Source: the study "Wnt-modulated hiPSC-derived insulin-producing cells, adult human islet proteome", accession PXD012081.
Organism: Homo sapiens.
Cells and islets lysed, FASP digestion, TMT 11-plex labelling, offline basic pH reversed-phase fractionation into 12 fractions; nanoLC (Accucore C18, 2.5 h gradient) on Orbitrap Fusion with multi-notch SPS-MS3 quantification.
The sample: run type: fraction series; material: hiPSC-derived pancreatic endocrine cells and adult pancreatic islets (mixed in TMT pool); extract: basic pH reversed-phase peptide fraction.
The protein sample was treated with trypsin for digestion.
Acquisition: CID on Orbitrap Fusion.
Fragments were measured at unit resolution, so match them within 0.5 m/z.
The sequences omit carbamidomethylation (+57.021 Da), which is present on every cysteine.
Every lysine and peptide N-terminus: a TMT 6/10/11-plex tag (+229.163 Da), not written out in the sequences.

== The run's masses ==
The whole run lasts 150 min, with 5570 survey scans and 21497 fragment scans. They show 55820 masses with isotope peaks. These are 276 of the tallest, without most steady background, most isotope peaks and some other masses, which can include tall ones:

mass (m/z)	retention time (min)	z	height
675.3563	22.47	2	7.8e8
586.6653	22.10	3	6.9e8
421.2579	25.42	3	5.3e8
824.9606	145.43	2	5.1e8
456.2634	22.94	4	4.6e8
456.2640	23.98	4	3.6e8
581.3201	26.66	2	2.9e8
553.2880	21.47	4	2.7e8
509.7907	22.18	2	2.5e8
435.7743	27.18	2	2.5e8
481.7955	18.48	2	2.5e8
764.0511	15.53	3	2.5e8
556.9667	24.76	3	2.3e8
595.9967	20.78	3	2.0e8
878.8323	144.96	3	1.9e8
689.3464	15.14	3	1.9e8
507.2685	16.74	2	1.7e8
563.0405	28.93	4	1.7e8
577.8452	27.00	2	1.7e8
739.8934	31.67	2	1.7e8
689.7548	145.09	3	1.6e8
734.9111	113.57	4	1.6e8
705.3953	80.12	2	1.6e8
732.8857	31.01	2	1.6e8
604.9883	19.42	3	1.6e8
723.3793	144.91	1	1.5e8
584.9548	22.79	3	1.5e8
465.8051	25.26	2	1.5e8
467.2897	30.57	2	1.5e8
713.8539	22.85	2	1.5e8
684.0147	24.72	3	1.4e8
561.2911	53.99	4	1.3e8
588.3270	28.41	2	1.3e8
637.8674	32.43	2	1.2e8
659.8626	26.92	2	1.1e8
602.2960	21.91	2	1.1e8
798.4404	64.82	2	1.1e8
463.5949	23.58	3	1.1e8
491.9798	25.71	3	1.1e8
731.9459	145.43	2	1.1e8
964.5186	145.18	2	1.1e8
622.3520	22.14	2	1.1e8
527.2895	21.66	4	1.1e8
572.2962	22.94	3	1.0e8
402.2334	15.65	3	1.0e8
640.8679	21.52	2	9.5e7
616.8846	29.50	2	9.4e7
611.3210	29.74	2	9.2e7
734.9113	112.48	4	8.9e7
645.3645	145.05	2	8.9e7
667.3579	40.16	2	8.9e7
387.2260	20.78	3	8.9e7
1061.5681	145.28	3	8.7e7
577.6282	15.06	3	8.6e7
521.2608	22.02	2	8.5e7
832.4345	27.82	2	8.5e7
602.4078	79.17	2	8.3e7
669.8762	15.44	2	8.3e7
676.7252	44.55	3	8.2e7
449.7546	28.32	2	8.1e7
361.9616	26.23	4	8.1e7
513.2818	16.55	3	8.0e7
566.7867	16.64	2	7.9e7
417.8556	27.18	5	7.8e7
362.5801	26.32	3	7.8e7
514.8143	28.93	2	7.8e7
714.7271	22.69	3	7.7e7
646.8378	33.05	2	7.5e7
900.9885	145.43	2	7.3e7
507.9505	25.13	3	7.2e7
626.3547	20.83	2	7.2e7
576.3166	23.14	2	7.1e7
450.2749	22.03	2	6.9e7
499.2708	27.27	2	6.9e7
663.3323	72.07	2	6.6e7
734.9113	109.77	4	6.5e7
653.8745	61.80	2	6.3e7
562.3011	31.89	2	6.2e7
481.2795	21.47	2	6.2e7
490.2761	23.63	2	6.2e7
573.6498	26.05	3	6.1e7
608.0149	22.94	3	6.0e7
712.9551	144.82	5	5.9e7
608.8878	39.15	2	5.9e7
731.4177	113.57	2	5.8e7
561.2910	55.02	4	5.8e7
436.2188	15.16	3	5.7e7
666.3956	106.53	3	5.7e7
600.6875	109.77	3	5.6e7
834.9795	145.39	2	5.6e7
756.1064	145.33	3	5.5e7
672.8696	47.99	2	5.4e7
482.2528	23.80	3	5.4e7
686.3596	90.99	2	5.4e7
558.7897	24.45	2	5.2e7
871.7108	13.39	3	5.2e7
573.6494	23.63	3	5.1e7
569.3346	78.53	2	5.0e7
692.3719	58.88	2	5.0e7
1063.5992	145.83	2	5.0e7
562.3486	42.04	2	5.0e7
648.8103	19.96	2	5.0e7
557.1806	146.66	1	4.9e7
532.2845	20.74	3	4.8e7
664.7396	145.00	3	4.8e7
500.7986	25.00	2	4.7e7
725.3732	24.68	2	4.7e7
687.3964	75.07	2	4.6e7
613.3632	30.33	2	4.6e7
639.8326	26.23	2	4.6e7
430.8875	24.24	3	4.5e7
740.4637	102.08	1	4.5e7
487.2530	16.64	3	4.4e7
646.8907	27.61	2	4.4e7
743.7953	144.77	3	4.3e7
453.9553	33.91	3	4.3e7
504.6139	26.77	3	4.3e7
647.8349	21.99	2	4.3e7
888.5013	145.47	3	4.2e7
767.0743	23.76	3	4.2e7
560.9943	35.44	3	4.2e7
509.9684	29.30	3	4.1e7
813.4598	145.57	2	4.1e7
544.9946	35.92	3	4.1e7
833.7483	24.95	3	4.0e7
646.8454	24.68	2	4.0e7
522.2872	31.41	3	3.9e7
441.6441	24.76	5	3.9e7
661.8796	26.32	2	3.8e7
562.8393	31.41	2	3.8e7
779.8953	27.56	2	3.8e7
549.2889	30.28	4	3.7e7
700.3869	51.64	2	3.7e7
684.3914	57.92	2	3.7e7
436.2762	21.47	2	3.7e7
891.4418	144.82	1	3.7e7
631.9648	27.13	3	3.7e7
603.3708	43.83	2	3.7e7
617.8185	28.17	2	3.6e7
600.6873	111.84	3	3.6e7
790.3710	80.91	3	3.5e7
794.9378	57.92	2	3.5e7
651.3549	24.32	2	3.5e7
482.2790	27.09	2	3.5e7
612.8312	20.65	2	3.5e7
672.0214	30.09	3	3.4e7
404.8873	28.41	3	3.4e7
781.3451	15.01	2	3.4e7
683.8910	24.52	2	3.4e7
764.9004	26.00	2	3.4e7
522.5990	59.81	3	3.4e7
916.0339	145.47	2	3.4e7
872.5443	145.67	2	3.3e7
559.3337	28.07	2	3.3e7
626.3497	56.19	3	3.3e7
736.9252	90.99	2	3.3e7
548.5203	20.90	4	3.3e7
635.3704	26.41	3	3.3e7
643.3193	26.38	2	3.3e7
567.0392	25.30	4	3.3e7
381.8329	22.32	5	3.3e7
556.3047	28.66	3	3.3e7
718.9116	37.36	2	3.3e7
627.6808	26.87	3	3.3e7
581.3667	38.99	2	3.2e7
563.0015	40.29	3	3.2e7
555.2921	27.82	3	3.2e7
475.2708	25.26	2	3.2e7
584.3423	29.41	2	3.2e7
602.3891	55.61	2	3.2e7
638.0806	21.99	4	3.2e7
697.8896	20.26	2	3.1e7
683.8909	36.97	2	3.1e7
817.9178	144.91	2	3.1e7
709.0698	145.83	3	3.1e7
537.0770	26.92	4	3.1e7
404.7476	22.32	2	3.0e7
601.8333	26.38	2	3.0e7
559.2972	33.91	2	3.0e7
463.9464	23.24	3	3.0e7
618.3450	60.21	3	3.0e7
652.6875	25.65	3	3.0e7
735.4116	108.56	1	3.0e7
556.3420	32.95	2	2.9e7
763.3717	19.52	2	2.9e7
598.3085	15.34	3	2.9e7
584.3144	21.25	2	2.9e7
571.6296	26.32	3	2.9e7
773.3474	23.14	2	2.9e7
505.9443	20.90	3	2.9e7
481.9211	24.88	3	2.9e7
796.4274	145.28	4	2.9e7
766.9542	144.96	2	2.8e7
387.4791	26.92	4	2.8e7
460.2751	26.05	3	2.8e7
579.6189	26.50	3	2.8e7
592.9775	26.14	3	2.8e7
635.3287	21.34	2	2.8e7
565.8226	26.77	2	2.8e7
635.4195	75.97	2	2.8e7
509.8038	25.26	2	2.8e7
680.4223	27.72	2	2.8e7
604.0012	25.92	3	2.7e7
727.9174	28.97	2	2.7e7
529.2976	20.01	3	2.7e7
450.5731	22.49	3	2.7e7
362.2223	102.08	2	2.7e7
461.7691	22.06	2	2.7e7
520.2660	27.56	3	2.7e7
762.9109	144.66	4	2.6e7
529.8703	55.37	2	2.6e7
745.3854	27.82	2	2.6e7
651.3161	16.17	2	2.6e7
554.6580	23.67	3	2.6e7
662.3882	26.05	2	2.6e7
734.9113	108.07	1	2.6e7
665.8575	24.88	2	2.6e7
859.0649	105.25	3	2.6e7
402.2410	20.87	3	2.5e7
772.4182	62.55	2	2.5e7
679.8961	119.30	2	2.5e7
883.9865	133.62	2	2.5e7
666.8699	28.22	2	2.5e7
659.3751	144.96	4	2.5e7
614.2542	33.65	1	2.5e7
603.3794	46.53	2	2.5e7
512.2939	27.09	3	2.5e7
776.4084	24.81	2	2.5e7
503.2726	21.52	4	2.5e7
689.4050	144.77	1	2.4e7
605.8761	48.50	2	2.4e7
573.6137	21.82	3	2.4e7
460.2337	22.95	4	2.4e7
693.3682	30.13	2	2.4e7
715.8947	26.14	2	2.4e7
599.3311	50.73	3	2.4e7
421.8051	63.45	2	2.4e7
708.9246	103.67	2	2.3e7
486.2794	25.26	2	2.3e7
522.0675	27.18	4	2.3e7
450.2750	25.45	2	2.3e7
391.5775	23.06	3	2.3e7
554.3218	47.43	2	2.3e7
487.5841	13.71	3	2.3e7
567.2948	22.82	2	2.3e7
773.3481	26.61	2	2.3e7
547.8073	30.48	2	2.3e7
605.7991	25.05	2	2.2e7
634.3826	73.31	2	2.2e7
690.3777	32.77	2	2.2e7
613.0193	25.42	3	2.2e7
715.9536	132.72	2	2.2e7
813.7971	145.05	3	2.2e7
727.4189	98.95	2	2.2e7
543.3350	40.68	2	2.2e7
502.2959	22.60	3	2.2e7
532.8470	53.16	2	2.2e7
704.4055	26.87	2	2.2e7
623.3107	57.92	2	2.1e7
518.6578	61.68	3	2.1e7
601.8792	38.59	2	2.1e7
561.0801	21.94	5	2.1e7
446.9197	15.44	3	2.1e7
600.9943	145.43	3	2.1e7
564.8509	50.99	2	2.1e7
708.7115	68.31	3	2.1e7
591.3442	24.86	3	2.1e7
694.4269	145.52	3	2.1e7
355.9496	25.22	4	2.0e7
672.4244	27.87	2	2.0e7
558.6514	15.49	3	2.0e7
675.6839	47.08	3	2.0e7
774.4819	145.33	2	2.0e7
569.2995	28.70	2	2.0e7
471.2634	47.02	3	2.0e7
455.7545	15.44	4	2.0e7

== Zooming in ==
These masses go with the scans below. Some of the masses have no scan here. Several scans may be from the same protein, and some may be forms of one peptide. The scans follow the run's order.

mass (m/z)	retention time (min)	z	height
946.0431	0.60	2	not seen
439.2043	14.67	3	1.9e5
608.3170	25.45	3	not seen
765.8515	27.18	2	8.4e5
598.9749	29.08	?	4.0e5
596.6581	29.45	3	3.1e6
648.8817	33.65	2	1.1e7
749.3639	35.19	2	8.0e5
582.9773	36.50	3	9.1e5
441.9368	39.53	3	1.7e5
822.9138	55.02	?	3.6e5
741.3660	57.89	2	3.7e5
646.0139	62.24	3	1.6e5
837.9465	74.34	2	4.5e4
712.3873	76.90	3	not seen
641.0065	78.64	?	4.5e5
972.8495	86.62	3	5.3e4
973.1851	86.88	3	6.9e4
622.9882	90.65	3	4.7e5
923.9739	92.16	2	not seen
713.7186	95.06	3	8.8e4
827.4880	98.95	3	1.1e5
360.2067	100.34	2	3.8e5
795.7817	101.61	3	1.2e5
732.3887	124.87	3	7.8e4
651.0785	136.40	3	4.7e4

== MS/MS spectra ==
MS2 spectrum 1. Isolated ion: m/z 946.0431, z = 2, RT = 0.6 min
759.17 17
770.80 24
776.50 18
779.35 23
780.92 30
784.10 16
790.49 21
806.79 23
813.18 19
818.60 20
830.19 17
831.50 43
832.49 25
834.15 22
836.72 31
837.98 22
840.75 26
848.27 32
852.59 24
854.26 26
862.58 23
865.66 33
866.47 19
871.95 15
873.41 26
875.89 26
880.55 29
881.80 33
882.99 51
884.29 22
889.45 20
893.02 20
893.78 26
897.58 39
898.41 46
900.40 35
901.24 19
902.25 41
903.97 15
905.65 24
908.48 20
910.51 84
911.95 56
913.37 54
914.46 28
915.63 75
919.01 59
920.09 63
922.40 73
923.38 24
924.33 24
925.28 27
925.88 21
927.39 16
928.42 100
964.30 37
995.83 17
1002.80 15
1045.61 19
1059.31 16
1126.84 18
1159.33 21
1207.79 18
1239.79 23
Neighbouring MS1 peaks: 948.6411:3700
Interpretation: unknown

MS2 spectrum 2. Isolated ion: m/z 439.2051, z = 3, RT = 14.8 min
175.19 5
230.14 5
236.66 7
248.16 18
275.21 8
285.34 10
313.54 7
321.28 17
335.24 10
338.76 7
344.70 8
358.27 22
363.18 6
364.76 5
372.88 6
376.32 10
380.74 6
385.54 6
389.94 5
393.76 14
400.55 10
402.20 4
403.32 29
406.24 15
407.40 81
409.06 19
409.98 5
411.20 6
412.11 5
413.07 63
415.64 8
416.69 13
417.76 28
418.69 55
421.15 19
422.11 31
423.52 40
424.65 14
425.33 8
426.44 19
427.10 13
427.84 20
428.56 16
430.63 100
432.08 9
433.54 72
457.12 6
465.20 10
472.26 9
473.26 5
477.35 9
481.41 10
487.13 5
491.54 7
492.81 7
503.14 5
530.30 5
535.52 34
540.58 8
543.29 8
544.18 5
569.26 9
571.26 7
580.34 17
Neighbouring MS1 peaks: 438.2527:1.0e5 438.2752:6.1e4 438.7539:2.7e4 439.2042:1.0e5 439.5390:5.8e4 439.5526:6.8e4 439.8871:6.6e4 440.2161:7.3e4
Interpretation: WGGCGPHCR
Match confidence: 99%
Close rivals: none close
Protein: Histone-lysine N-methyltransferase KMT5C (KMT5C, Q86Y97)
Fragment ions:
ion	m/z
y1	175.19
y4^2	285.34
y2	335.24
y6^2	393.76
y7^2	422.11
parent-18^3	433.54
y3	472.26
b3	530.30
y4	569.26
b8^2	571.26

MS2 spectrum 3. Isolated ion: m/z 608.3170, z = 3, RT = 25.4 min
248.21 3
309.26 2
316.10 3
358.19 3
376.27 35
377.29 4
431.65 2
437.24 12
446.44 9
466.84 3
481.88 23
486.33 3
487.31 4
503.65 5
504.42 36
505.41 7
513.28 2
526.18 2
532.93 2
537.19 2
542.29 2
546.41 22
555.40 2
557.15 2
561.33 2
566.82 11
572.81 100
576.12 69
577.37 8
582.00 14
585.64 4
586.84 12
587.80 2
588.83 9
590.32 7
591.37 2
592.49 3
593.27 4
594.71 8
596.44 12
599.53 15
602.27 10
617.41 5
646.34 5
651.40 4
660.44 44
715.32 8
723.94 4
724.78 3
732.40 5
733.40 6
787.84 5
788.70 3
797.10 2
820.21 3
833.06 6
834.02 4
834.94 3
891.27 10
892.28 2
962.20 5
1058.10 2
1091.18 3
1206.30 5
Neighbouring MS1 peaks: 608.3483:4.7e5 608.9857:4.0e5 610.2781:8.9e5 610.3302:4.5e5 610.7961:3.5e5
Interpretation: QQCSSAAEDLQK
Match confidence: 99%
Close rivals: none close
Protein: EVI5-like protein (EVI5L, Q96CN4)
Fragment ions:
ion	m/z
y1	376.27
y1+i	377.29
b6-18^2	437.24
b6^2	446.44
y6^2	466.84
b7^2	481.88
y2-17	487.31
y2	504.42
y2+i	505.41
b9-18^2	594.71
y3-18	599.53
parent-18^3	602.27
y3	617.41
b3	646.34
b10^2	660.44
y4	732.40
b6	891.27
b6+i	892.28

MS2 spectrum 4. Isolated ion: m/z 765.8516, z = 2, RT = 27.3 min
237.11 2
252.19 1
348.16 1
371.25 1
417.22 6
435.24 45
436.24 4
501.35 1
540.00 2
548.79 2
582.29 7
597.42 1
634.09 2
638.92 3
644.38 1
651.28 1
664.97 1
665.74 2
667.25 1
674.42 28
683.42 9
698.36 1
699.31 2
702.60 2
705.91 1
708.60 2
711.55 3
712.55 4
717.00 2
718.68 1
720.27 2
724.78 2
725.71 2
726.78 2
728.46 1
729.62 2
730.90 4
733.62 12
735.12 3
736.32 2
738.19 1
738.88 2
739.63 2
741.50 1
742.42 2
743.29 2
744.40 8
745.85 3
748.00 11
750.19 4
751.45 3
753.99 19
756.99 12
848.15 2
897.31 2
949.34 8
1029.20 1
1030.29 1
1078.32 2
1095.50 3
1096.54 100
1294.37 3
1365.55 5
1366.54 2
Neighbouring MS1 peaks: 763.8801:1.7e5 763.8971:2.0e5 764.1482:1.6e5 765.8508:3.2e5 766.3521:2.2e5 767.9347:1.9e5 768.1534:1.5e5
Interpretation: SQSSNDTFPTAM[Oxidation]
Match confidence: 99%
Close rivals: none close
Protein: Fumarate hydratase, mitochondrial (FH, P07954)
Fragment ions:
ion	m/z
y4	435.24
y4+i	436.24
y5	582.29
y6	683.42
b5	733.62
parent-18^2	756.99
b7	949.34
b8	1096.54
b11	1365.55
b11+i	1366.54

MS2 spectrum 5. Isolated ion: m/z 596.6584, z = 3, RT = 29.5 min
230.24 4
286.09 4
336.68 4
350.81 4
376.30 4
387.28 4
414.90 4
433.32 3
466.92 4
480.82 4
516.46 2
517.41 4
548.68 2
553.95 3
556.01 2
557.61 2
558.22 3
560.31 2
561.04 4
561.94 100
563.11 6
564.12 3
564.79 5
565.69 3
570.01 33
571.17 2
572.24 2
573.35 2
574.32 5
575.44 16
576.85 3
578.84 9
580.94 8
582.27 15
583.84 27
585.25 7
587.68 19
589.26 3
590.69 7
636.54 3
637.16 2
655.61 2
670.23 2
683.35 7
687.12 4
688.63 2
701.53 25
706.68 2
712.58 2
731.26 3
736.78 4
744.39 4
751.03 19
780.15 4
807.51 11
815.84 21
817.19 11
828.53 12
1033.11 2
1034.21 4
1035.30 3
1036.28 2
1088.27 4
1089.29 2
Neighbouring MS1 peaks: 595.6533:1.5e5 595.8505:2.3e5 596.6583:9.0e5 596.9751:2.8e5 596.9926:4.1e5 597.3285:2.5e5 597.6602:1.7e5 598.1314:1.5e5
Interpretation: AGGREPYPGSAEVIR
Match confidence: 99%
Close rivals: none close
Protein: Neurexin-1 (NRXN1, Q9ULB1)
Fragment ions:
ion	m/z
y8^2	414.90
b7^2	480.82
y4	516.46
b5-17	683.35
b12^2	701.53
y7	731.26
y14^2	744.39
b13^2	751.03
b14^2	807.51
y8	828.53

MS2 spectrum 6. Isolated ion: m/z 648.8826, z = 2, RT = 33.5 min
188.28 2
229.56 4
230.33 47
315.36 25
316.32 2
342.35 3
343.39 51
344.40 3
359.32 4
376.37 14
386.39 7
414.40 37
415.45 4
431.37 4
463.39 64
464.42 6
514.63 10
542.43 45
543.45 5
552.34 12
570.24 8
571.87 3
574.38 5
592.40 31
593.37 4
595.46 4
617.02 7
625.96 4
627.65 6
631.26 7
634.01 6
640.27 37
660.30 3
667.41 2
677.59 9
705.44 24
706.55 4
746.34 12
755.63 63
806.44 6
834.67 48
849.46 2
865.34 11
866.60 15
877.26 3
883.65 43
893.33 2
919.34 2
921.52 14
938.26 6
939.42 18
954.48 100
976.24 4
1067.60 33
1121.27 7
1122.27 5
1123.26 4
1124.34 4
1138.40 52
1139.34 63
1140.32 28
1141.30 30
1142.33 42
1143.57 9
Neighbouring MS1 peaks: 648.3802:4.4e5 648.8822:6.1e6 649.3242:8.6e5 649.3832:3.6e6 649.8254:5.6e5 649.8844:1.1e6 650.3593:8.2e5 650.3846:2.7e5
Interpretation: LAQYESK
Match confidence: 99%
Close rivals: none close
Protein: Elongation factor 1-beta (EEF1B2, P24534)
Fragment ions:
ion	m/z
a1	315.36
b1	343.39
y1-17	359.32
y1	376.37
a2	386.39
b2	414.40
b2+i	415.45
y2	463.39
y2+i	464.42
a3	514.63
b3	542.43
b3+i	543.45
y3-18	574.38
y3	592.40
y3+i	593.37
parent-18^2	640.27
a4	677.59
b4	705.44
b4+i	706.55
y4	755.63
b5	834.67
y5-17	866.60
y5	883.65
b6	921.52
y6	954.48

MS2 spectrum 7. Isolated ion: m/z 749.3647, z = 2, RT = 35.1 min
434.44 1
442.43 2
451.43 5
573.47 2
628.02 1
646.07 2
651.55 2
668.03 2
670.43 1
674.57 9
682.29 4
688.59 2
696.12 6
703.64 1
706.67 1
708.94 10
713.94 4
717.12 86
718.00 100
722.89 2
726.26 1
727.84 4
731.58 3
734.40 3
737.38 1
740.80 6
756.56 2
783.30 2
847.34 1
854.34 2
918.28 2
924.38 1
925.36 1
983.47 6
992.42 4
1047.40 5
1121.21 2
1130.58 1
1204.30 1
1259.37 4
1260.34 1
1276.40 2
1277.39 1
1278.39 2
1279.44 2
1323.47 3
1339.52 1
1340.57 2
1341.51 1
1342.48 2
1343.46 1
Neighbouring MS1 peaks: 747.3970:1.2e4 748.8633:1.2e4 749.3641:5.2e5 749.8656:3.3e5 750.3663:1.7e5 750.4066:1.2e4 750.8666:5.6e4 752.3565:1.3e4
Interpretation: M[Oxidation]ENNLAEFER
Match confidence: 99%
Close rivals: none close
Protein: HAUS augmin-like complex subunit 8 (HAUS8, Q9BT25)
Fragment ions:
ion	m/z
b4-17	717.12
b4	734.40
y8	992.42
b7	1047.40
b9	1323.47

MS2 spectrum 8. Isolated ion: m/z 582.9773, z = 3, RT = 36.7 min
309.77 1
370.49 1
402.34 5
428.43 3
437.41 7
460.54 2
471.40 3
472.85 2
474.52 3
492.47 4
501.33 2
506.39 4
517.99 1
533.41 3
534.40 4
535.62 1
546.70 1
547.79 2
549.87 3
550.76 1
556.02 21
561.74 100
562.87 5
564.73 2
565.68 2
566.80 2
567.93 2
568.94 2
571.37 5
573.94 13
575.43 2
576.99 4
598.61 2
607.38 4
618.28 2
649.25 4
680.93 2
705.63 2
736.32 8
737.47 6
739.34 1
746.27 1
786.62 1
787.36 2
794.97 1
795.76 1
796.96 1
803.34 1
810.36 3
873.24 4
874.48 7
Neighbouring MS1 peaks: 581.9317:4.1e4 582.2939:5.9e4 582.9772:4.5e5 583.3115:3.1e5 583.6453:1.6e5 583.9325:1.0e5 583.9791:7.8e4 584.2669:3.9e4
Interpretation: QIM[Oxidation]QGAHSDFIVR
Match confidence: 99%
Close rivals: none close
Protein: cGMP-dependent protein kinase 1 (PRKG1, Q13976)
Fragment ions:
ion	m/z
y7^2	437.41
b2	471.40
y9^2	501.33
b7^2	506.39
y4	534.40
b8^2	549.87
b9^2	607.38
y5	649.25
b10^2	680.93
y6	736.32
b6	874.48

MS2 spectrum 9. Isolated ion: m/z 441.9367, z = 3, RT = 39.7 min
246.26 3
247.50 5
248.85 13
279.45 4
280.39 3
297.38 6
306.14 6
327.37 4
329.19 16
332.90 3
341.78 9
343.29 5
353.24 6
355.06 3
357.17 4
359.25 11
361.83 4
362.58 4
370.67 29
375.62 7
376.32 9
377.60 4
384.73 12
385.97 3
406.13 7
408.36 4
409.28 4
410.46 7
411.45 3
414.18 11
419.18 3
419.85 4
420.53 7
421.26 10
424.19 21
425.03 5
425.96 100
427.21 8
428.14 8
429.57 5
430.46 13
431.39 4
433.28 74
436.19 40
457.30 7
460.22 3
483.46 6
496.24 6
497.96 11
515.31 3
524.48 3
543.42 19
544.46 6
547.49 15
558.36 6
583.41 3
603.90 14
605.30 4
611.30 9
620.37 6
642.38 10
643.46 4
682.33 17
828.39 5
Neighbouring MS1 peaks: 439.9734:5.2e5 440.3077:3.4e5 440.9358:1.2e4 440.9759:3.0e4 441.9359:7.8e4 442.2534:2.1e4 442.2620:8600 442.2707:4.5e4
Interpretation: TVLVADHLAR
Match confidence: 99%
Close rivals: none close
Protein: DALR anticodon-binding domain-containing protein 3 (DALRD3, Q5D0E6)
Fragment ions:
ion	m/z
y4^2	248.85
y5^2	306.14
y6^2	341.78
y3	359.25
parent-18^3	436.19
y4	496.24
b3	543.42
b3+i	544.46
y5	611.30
b4	642.38
b4+i	643.46
y6	682.33

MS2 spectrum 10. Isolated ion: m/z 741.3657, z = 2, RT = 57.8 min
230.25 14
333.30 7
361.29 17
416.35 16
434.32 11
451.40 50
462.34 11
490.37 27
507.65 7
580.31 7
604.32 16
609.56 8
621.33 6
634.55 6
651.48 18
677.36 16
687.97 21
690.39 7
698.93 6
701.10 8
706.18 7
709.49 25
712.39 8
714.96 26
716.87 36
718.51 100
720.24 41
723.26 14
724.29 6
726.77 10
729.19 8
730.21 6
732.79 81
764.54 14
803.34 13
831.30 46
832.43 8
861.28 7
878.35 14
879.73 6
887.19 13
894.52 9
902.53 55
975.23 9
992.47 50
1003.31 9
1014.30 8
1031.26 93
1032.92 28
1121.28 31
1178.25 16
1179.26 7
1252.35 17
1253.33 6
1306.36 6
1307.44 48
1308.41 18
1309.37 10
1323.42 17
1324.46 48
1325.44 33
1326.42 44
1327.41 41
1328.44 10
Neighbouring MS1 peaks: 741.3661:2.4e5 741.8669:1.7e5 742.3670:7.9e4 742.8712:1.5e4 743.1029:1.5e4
Relative to scan 7, the neutral mass is about 16.00 Da lighter. Recurring here: scan 7's y8. Shifted by that mass: scan 7's b4 to 718.51, b9 to 1307.44.
Interpretation: MENNLAEFER
Match confidence: 99%
Close rivals: none close
Protein: HAUS augmin-like complex subunit 8 (HAUS8, Q9BT25)
Fragment ions:
ion	m/z
a1	333.30
b1	361.29
y3-17	434.32
y3	451.40
a2	462.34
b2	490.37
y4	580.31
b3	604.32
y5	651.48
a4	690.39
b4	718.51
parent-18^2	732.79
y6	764.54
b5	831.30
b5+i	832.43
y7	878.35
b6	902.53
y8	992.47
y9	1121.28
b9	1307.44
b9+i	1308.41

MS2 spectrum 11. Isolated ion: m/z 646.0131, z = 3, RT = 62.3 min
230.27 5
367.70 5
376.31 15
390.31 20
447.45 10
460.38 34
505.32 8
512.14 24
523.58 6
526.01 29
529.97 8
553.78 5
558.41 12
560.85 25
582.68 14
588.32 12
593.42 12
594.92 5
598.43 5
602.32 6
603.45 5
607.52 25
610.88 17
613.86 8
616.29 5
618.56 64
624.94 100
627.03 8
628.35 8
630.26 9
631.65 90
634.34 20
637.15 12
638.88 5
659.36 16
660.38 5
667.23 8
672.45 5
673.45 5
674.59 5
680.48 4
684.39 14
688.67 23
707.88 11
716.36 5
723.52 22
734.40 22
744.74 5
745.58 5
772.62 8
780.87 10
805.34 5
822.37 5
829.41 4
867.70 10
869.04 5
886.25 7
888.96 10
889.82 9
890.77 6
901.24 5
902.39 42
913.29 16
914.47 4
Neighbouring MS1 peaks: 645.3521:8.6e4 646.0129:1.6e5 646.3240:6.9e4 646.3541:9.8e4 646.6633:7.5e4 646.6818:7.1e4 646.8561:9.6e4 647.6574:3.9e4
Interpretation: ILLDNDHYAM[Oxidation]EK
Match confidence: 45%
Close rivals: none close
Protein: Lon protease homolog 2, peroxisomal (LONP2, Q86WA8), if the peptide is right
Fragment ions:
ion	m/z
y1	376.31
y2	505.32
y6^2	512.14
b7^2	526.01
b8^2	607.52
y8^2	627.03
b4 or y9^2	684.39
b10^2	716.36
y4	723.52
b11^2	780.87

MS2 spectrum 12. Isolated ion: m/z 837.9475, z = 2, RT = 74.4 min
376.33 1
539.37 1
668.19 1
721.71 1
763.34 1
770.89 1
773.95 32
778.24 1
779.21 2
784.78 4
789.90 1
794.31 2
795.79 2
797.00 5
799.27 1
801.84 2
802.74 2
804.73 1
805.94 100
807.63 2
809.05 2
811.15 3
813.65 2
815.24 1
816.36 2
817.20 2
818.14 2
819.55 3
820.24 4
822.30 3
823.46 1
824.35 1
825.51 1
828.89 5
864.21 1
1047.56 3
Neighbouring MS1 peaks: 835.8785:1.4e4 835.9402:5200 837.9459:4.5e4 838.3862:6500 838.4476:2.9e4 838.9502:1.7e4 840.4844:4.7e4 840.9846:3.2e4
Interpretation: LQM[Oxidation]ELM[Oxidation]EYK
Match confidence: 90%
Close rivals: none close
Protein: Kinesin-like protein KIF21A (KIF21A, Q7Z4S6) (or a close relative)
Fragment ions:
ion	m/z
parent-18^2	828.89

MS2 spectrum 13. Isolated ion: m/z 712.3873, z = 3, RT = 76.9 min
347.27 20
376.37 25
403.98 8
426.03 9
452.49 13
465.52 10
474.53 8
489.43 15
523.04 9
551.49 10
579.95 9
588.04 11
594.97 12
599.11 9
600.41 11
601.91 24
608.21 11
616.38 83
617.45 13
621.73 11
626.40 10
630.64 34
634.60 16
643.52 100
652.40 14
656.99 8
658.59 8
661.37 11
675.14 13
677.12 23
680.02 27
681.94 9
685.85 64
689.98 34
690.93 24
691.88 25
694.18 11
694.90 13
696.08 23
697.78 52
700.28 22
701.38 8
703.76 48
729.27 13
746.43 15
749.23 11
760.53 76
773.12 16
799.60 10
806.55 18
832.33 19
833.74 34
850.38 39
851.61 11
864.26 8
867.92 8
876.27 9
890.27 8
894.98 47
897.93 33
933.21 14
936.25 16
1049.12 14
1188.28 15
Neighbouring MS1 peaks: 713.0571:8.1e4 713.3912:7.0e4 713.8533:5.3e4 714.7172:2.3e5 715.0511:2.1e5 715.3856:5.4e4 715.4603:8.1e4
Interpretation: RTYVTPPGTGFLPGDTAR
Match confidence: 99%
Close rivals: none close
Protein: tRNA N6-adenosine threonylcarbamoyltransferase (OSGEP, Q9NPF4)
Fragment ions:
ion	m/z
y3	347.27
b5^2	426.03
b6^2	474.53
b7^2	523.04
b8^2	551.49
y12^2	594.97
b9^2	601.91
y6	616.38
y6+i	617.45
b10^2	630.64
y13^2	643.52
y14^2	694.18
b11^2	703.76
y7	729.27
b12^2	760.53
b5	850.38
b15^2	894.98

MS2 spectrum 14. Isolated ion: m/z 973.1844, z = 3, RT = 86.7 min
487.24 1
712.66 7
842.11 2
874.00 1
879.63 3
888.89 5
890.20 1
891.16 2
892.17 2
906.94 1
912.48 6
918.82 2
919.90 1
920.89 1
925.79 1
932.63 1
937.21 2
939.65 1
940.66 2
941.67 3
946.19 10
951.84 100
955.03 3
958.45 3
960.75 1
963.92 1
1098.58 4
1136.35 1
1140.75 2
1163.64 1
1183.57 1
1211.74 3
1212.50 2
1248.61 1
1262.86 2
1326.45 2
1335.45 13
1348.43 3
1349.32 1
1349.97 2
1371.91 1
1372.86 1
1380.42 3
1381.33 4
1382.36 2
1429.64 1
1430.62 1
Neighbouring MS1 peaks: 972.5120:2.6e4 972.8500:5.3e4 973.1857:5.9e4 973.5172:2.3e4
Interpretation: QESM[Oxidation]PFAVVGSDKEYQVNGK as its M+1 isotope
Match confidence: 80%
Close rivals: none close
Protein: Neuronal-specific septin-3 (SEPTIN3, Q9UH03), if the peptide is right
Fragment ions:
ion	m/z
y8^2	712.66
y16^2	1098.58

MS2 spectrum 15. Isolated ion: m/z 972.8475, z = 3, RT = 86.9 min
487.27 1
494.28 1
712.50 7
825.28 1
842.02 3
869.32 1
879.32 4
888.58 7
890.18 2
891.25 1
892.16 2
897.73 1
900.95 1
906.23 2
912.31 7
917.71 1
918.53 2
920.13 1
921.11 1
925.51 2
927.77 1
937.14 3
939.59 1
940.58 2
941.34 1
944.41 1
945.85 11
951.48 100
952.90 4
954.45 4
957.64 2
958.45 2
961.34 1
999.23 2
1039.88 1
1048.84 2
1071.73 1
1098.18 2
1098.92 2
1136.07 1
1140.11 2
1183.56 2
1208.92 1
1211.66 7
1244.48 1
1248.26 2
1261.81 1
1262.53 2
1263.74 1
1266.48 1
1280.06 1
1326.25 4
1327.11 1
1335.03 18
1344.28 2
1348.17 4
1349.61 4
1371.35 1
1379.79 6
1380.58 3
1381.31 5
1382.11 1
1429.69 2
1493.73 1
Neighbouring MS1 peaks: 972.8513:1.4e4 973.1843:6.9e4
Interpretation: QESM[Oxidation]PFAVVGSDKEYQVNGK
Match confidence: 90%
Close rivals: none close
Protein: Neuronal-specific septin-3 (SEPTIN3, Q9UH03)
Fragment ions:
ion	m/z
y8^2	712.50
y11^2	842.02
y16^2	1098.92

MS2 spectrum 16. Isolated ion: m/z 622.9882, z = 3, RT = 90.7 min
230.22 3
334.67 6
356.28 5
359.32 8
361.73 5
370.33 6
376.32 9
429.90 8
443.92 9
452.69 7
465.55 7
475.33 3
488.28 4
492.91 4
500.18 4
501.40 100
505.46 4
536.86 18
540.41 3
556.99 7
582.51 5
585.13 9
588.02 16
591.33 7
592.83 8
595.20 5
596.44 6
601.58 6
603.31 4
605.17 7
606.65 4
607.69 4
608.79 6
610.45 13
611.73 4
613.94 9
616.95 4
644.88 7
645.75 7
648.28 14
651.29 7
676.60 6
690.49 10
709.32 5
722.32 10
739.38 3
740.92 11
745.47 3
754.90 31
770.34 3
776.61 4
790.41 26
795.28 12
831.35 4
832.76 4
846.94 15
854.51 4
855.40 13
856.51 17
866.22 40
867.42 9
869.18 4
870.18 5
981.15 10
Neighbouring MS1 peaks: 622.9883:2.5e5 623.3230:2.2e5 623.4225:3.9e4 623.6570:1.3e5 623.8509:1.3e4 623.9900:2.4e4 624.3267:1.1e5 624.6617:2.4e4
Interpretation: RGPQAFDAFCEALR
Match confidence: 99%
Close rivals: none close
Protein: Caspase-2 (CASP2, P42575)
Fragment ions:
ion	m/z
y3	359.32
b6^2	443.92
y4	488.28
b7^2	501.40
b8^2	536.86
b3	540.41
b9^2	610.45
y5	648.28
b4-17	651.29
b10^2	690.49
b5-17	722.32
b5	739.38
b11^2	754.90
b12^2	790.41
y6	795.28
b13^2	846.94
y7	866.22
y7+i	867.42
y8	981.15

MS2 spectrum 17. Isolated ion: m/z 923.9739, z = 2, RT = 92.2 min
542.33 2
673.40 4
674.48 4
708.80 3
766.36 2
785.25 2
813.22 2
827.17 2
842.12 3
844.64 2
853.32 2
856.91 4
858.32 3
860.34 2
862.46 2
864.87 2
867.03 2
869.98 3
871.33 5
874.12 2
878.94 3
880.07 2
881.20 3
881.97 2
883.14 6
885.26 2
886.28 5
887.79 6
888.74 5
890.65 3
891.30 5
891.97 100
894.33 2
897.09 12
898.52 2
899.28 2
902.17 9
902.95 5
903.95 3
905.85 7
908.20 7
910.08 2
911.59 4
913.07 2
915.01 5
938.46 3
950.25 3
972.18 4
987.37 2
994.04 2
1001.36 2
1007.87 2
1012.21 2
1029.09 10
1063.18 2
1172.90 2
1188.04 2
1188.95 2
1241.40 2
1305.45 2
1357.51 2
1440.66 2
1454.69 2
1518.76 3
Interpretation: LM[Oxidation]GCQDILENVPGR
Match confidence: 65%
Close rivals: MVSQSQPGSRSGSPGR (5%)
The evidence is split between these peptides.
Protein: Serine/threonine-protein kinase N2 (PKN2, Q16513), if the peptide is right
Fragment ions (first sequence):
ion	m/z
y5	542.33
parent-18^2	915.01
b6	950.25
b9	1305.45
b11	1518.76

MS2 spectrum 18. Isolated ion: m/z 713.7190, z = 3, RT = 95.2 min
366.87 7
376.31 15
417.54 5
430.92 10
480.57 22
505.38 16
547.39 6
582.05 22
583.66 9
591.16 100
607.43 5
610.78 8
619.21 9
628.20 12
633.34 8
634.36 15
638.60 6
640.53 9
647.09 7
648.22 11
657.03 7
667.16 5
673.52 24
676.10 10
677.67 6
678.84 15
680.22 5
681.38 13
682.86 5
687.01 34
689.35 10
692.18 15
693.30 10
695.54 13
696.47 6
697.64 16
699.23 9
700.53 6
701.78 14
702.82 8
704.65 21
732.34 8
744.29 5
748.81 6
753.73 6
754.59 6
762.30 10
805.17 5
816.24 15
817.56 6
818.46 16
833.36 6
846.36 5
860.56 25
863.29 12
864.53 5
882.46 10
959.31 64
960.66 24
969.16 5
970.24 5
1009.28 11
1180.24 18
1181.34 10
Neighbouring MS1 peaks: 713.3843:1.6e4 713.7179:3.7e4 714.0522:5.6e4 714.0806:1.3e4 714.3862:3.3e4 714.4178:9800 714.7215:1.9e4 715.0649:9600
Interpretation: M[Oxidation]EIIQVPGYTQEEK
Match confidence: 99%
Close rivals: none close
Protein: Lon protease homolog 2, peroxisomal (LONP2, Q86WA8)
Fragment ions:
ion	m/z
y1	376.31
y2	505.38
y8^2 or a3	591.16
b3	619.21
y3	634.36
y9^2	640.53
b10^2	689.35
y10-18^2	695.54
y10^2	704.65
b4	732.34
y4	762.30
y12^2	817.56
y5-17	846.36
b5	860.56
y5	863.29
b13^2 or y13^2	882.46
b6	959.31

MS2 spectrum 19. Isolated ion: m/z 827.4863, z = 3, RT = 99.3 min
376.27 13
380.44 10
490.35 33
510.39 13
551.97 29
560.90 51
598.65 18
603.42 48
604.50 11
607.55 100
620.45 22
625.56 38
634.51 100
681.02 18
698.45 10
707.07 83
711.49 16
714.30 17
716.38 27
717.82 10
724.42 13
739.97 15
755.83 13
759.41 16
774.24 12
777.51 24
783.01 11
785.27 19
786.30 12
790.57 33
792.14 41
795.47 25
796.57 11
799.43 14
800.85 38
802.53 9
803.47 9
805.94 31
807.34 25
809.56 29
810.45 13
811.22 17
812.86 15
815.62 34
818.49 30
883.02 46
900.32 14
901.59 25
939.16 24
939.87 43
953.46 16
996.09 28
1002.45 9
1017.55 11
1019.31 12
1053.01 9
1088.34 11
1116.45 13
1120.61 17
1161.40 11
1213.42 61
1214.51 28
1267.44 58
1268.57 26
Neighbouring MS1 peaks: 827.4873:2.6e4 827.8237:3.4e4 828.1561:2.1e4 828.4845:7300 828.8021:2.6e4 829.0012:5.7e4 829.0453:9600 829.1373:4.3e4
Interpretation: KATPYTFPGGTGQIINK
Match confidence: 99%
Close rivals: none close
Protein: Polypeptide N-acetylgalactosaminyltransferase 1 (GALNT1, Q10472)
Fragment ions:
ion	m/z
y1	376.27
b3^2	380.44
y2	490.35
b5^2	510.39
b6^2	560.90
y3	603.42
y3+i	604.50
y10^2	607.55
b7^2	634.51
y11^2	681.02
y4-18	698.45
b9^2	711.49
y4	716.38
b10^2	739.97
b3	759.41
b11^2	790.57
y13^2	812.86
b13^2	883.02
y6	901.59
b14^2	939.87
b15^2	996.09
y7	1002.45
b16^2	1053.01
y9	1116.45
b6	1120.61
y10	1213.42
y10+i	1214.51
b7	1267.44
b7+i	1268.57

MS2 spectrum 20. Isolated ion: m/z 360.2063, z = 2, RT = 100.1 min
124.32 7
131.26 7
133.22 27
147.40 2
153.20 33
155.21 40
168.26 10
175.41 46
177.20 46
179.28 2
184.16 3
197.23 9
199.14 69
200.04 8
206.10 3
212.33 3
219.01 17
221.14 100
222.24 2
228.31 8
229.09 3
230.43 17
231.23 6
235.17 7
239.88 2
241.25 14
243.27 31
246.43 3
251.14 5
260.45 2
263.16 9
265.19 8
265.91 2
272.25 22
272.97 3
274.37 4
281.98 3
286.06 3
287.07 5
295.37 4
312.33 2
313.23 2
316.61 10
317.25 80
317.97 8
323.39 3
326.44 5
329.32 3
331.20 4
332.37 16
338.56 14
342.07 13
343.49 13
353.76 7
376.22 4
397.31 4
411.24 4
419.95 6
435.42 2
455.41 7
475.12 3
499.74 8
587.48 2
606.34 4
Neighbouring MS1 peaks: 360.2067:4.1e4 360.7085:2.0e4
Interpretation: no reliable match

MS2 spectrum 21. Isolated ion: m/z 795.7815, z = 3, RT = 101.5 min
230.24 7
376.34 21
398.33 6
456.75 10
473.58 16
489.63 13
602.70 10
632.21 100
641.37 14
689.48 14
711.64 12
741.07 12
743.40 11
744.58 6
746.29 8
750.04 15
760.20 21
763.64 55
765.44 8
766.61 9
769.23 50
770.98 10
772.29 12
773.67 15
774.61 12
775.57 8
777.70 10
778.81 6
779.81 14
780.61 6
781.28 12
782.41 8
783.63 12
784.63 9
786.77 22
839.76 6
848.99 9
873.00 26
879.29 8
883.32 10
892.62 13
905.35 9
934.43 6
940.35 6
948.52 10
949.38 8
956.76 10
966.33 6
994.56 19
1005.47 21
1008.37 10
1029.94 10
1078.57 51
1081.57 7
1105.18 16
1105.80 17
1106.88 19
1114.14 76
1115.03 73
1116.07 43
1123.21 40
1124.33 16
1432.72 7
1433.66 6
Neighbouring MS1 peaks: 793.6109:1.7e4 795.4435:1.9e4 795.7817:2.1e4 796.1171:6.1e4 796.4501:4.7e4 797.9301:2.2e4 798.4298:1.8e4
Interpretation: PAGGEFGYDKDTSLLK
Match confidence: 99%
Close rivals: none close
Protein: Death-associated protein kinase 1 (DAPK1, P53355)
Fragment ions:
ion	m/z
y1	376.34
b2	398.33
y3	602.70
y7^2	632.21
b5	641.37
y4 or y8^2	689.48
b10^2	741.07
y9^2	770.98
b12^2	848.99
y11^2	873.00
b13^2	892.62
y6	905.35
y13^2	966.33
y14^2	994.56
b15^2	1005.47
b8	1008.37
y15^2	1029.94

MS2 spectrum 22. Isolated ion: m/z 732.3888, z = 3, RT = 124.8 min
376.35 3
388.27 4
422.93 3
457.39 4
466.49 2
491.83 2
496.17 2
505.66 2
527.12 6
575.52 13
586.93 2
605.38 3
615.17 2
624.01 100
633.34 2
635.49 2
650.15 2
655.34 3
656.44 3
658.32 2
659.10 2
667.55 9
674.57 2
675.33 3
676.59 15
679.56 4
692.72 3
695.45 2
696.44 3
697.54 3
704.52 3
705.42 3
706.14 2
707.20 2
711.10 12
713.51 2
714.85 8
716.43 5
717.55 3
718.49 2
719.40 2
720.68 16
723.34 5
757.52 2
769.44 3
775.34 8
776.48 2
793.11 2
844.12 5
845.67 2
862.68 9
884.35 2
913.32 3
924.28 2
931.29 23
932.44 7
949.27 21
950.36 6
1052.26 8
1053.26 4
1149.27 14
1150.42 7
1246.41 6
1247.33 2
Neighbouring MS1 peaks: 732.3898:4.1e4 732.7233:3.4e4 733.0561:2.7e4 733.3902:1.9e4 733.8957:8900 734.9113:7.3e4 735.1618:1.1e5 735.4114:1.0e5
Interpretation: VFEAVSSPPPADLCHALR
Match confidence: 99%
Close rivals: none close
Protein: Elongation factor 1-beta (EEF1B2, P24534)
Fragment ions:
ion	m/z
y4	496.17
y10^2	575.52
y11^2	624.01
y12^2	667.55
y13^2	711.10
b5	775.34
b5+i	776.48
y7	884.35
b7-18	931.29
b7-18+i	932.44
b7	949.27
b7+i	950.36
y9	1052.26
y9+i	1053.26
y10	1149.27
y10+i	1150.42
y11	1246.41
y11+i	1247.33

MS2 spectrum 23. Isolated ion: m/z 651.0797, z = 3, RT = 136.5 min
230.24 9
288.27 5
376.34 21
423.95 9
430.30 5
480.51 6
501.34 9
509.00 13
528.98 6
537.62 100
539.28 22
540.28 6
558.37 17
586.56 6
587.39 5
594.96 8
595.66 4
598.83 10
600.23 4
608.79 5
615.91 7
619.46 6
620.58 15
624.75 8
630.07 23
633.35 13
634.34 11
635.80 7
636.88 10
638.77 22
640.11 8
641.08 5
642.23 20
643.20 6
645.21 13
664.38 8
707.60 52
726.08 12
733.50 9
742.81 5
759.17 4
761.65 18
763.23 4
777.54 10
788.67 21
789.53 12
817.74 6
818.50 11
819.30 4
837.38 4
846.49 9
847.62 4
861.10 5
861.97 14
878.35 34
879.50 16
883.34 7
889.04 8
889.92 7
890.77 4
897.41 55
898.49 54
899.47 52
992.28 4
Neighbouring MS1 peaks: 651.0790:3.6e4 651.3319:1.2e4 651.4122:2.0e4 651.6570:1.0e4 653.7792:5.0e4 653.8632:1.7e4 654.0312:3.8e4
Interpretation: SLAYVDNILKK
Match confidence: 99%
Close rivals: none close
Protein: Serine/threonine-protein kinase N2 (PKN2, Q16513)
Fragment ions:
ion	m/z
y1	376.34
b2	430.30
y4^2	480.51
b3	501.34
y5^2	537.62
y6^2	594.96
b4	664.38
y8^2	726.08
y2	733.50
y9^2	761.65
b10^2	788.67
y10^2	818.50
y3	846.49
y3+i	847.62
b6	878.35
b6+i	879.50

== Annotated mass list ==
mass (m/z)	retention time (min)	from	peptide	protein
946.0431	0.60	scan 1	unassigned	-
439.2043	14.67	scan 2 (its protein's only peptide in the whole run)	WGGCGPHCR	KMT5C (rests on one peptide)
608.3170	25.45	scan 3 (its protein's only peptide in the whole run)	QQCSSAAEDLQK	EVI5L (rests on one peptide)
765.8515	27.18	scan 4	SQSSNDTFPTAM[Oxidation]	FH
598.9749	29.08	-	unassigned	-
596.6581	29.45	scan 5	AGGREPYPGSAEVIR	NRXN1
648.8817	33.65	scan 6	LAQYESK	EEF1B2
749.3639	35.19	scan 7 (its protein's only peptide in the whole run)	M[Oxidation]ENNLAEFER	HAUS8 (rests on one peptide)
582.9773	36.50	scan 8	QIM[Oxidation]QGAHSDFIVR	PRKG1
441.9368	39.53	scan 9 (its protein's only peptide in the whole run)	TVLVADHLAR	DALRD3 (rests on one peptide)
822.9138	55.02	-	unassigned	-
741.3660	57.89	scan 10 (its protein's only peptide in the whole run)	MENNLAEFER	HAUS8 (rests on one peptide)
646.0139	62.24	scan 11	ILLDNDHYAM[Oxidation]EK (only a guess)	LONP2, if the peptide is right
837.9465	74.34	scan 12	LQM[Oxidation]ELM[Oxidation]EYK	KIF21A (or a close relative)
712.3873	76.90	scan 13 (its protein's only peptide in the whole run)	RTYVTPPGTGFLPGDTAR	OSGEP (rests on one peptide)
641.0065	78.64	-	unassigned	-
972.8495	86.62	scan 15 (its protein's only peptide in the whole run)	QESM[Oxidation]PFAVVGSDKEYQVNGK	SEPTIN3 (rests on one peptide)
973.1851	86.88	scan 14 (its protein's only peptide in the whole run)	QESM[Oxidation]PFAVVGSDKEYQVNGK as its M+1 isotope (uncertain)	SEPTIN3, if the peptide is right (rests on one peptide)
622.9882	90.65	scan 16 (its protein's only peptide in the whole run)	RGPQAFDAFCEALR	CASP2 (rests on one peptide)
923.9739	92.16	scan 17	LM[Oxidation]GCQDILENVPGR (uncertain)	PKN2, if the peptide is right
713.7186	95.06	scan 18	M[Oxidation]EIIQVPGYTQEEK	LONP2
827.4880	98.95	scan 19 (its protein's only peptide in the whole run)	KATPYTFPGGTGQIINK	GALNT1 (rests on one peptide)
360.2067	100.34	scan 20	unassigned	-
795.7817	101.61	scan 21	PAGGEFGYDKDTSLLK	DAPK1
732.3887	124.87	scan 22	VFEAVSSPPPADLCHALR	EEF1B2
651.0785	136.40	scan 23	SLAYVDNILKK	PKN2

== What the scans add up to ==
- Scans 6 and 22: 2 peptides of Elongation factor 1-beta (EEF1B2, P24534). These scans cover residues 37-54 and 123-129 of its 225 residues.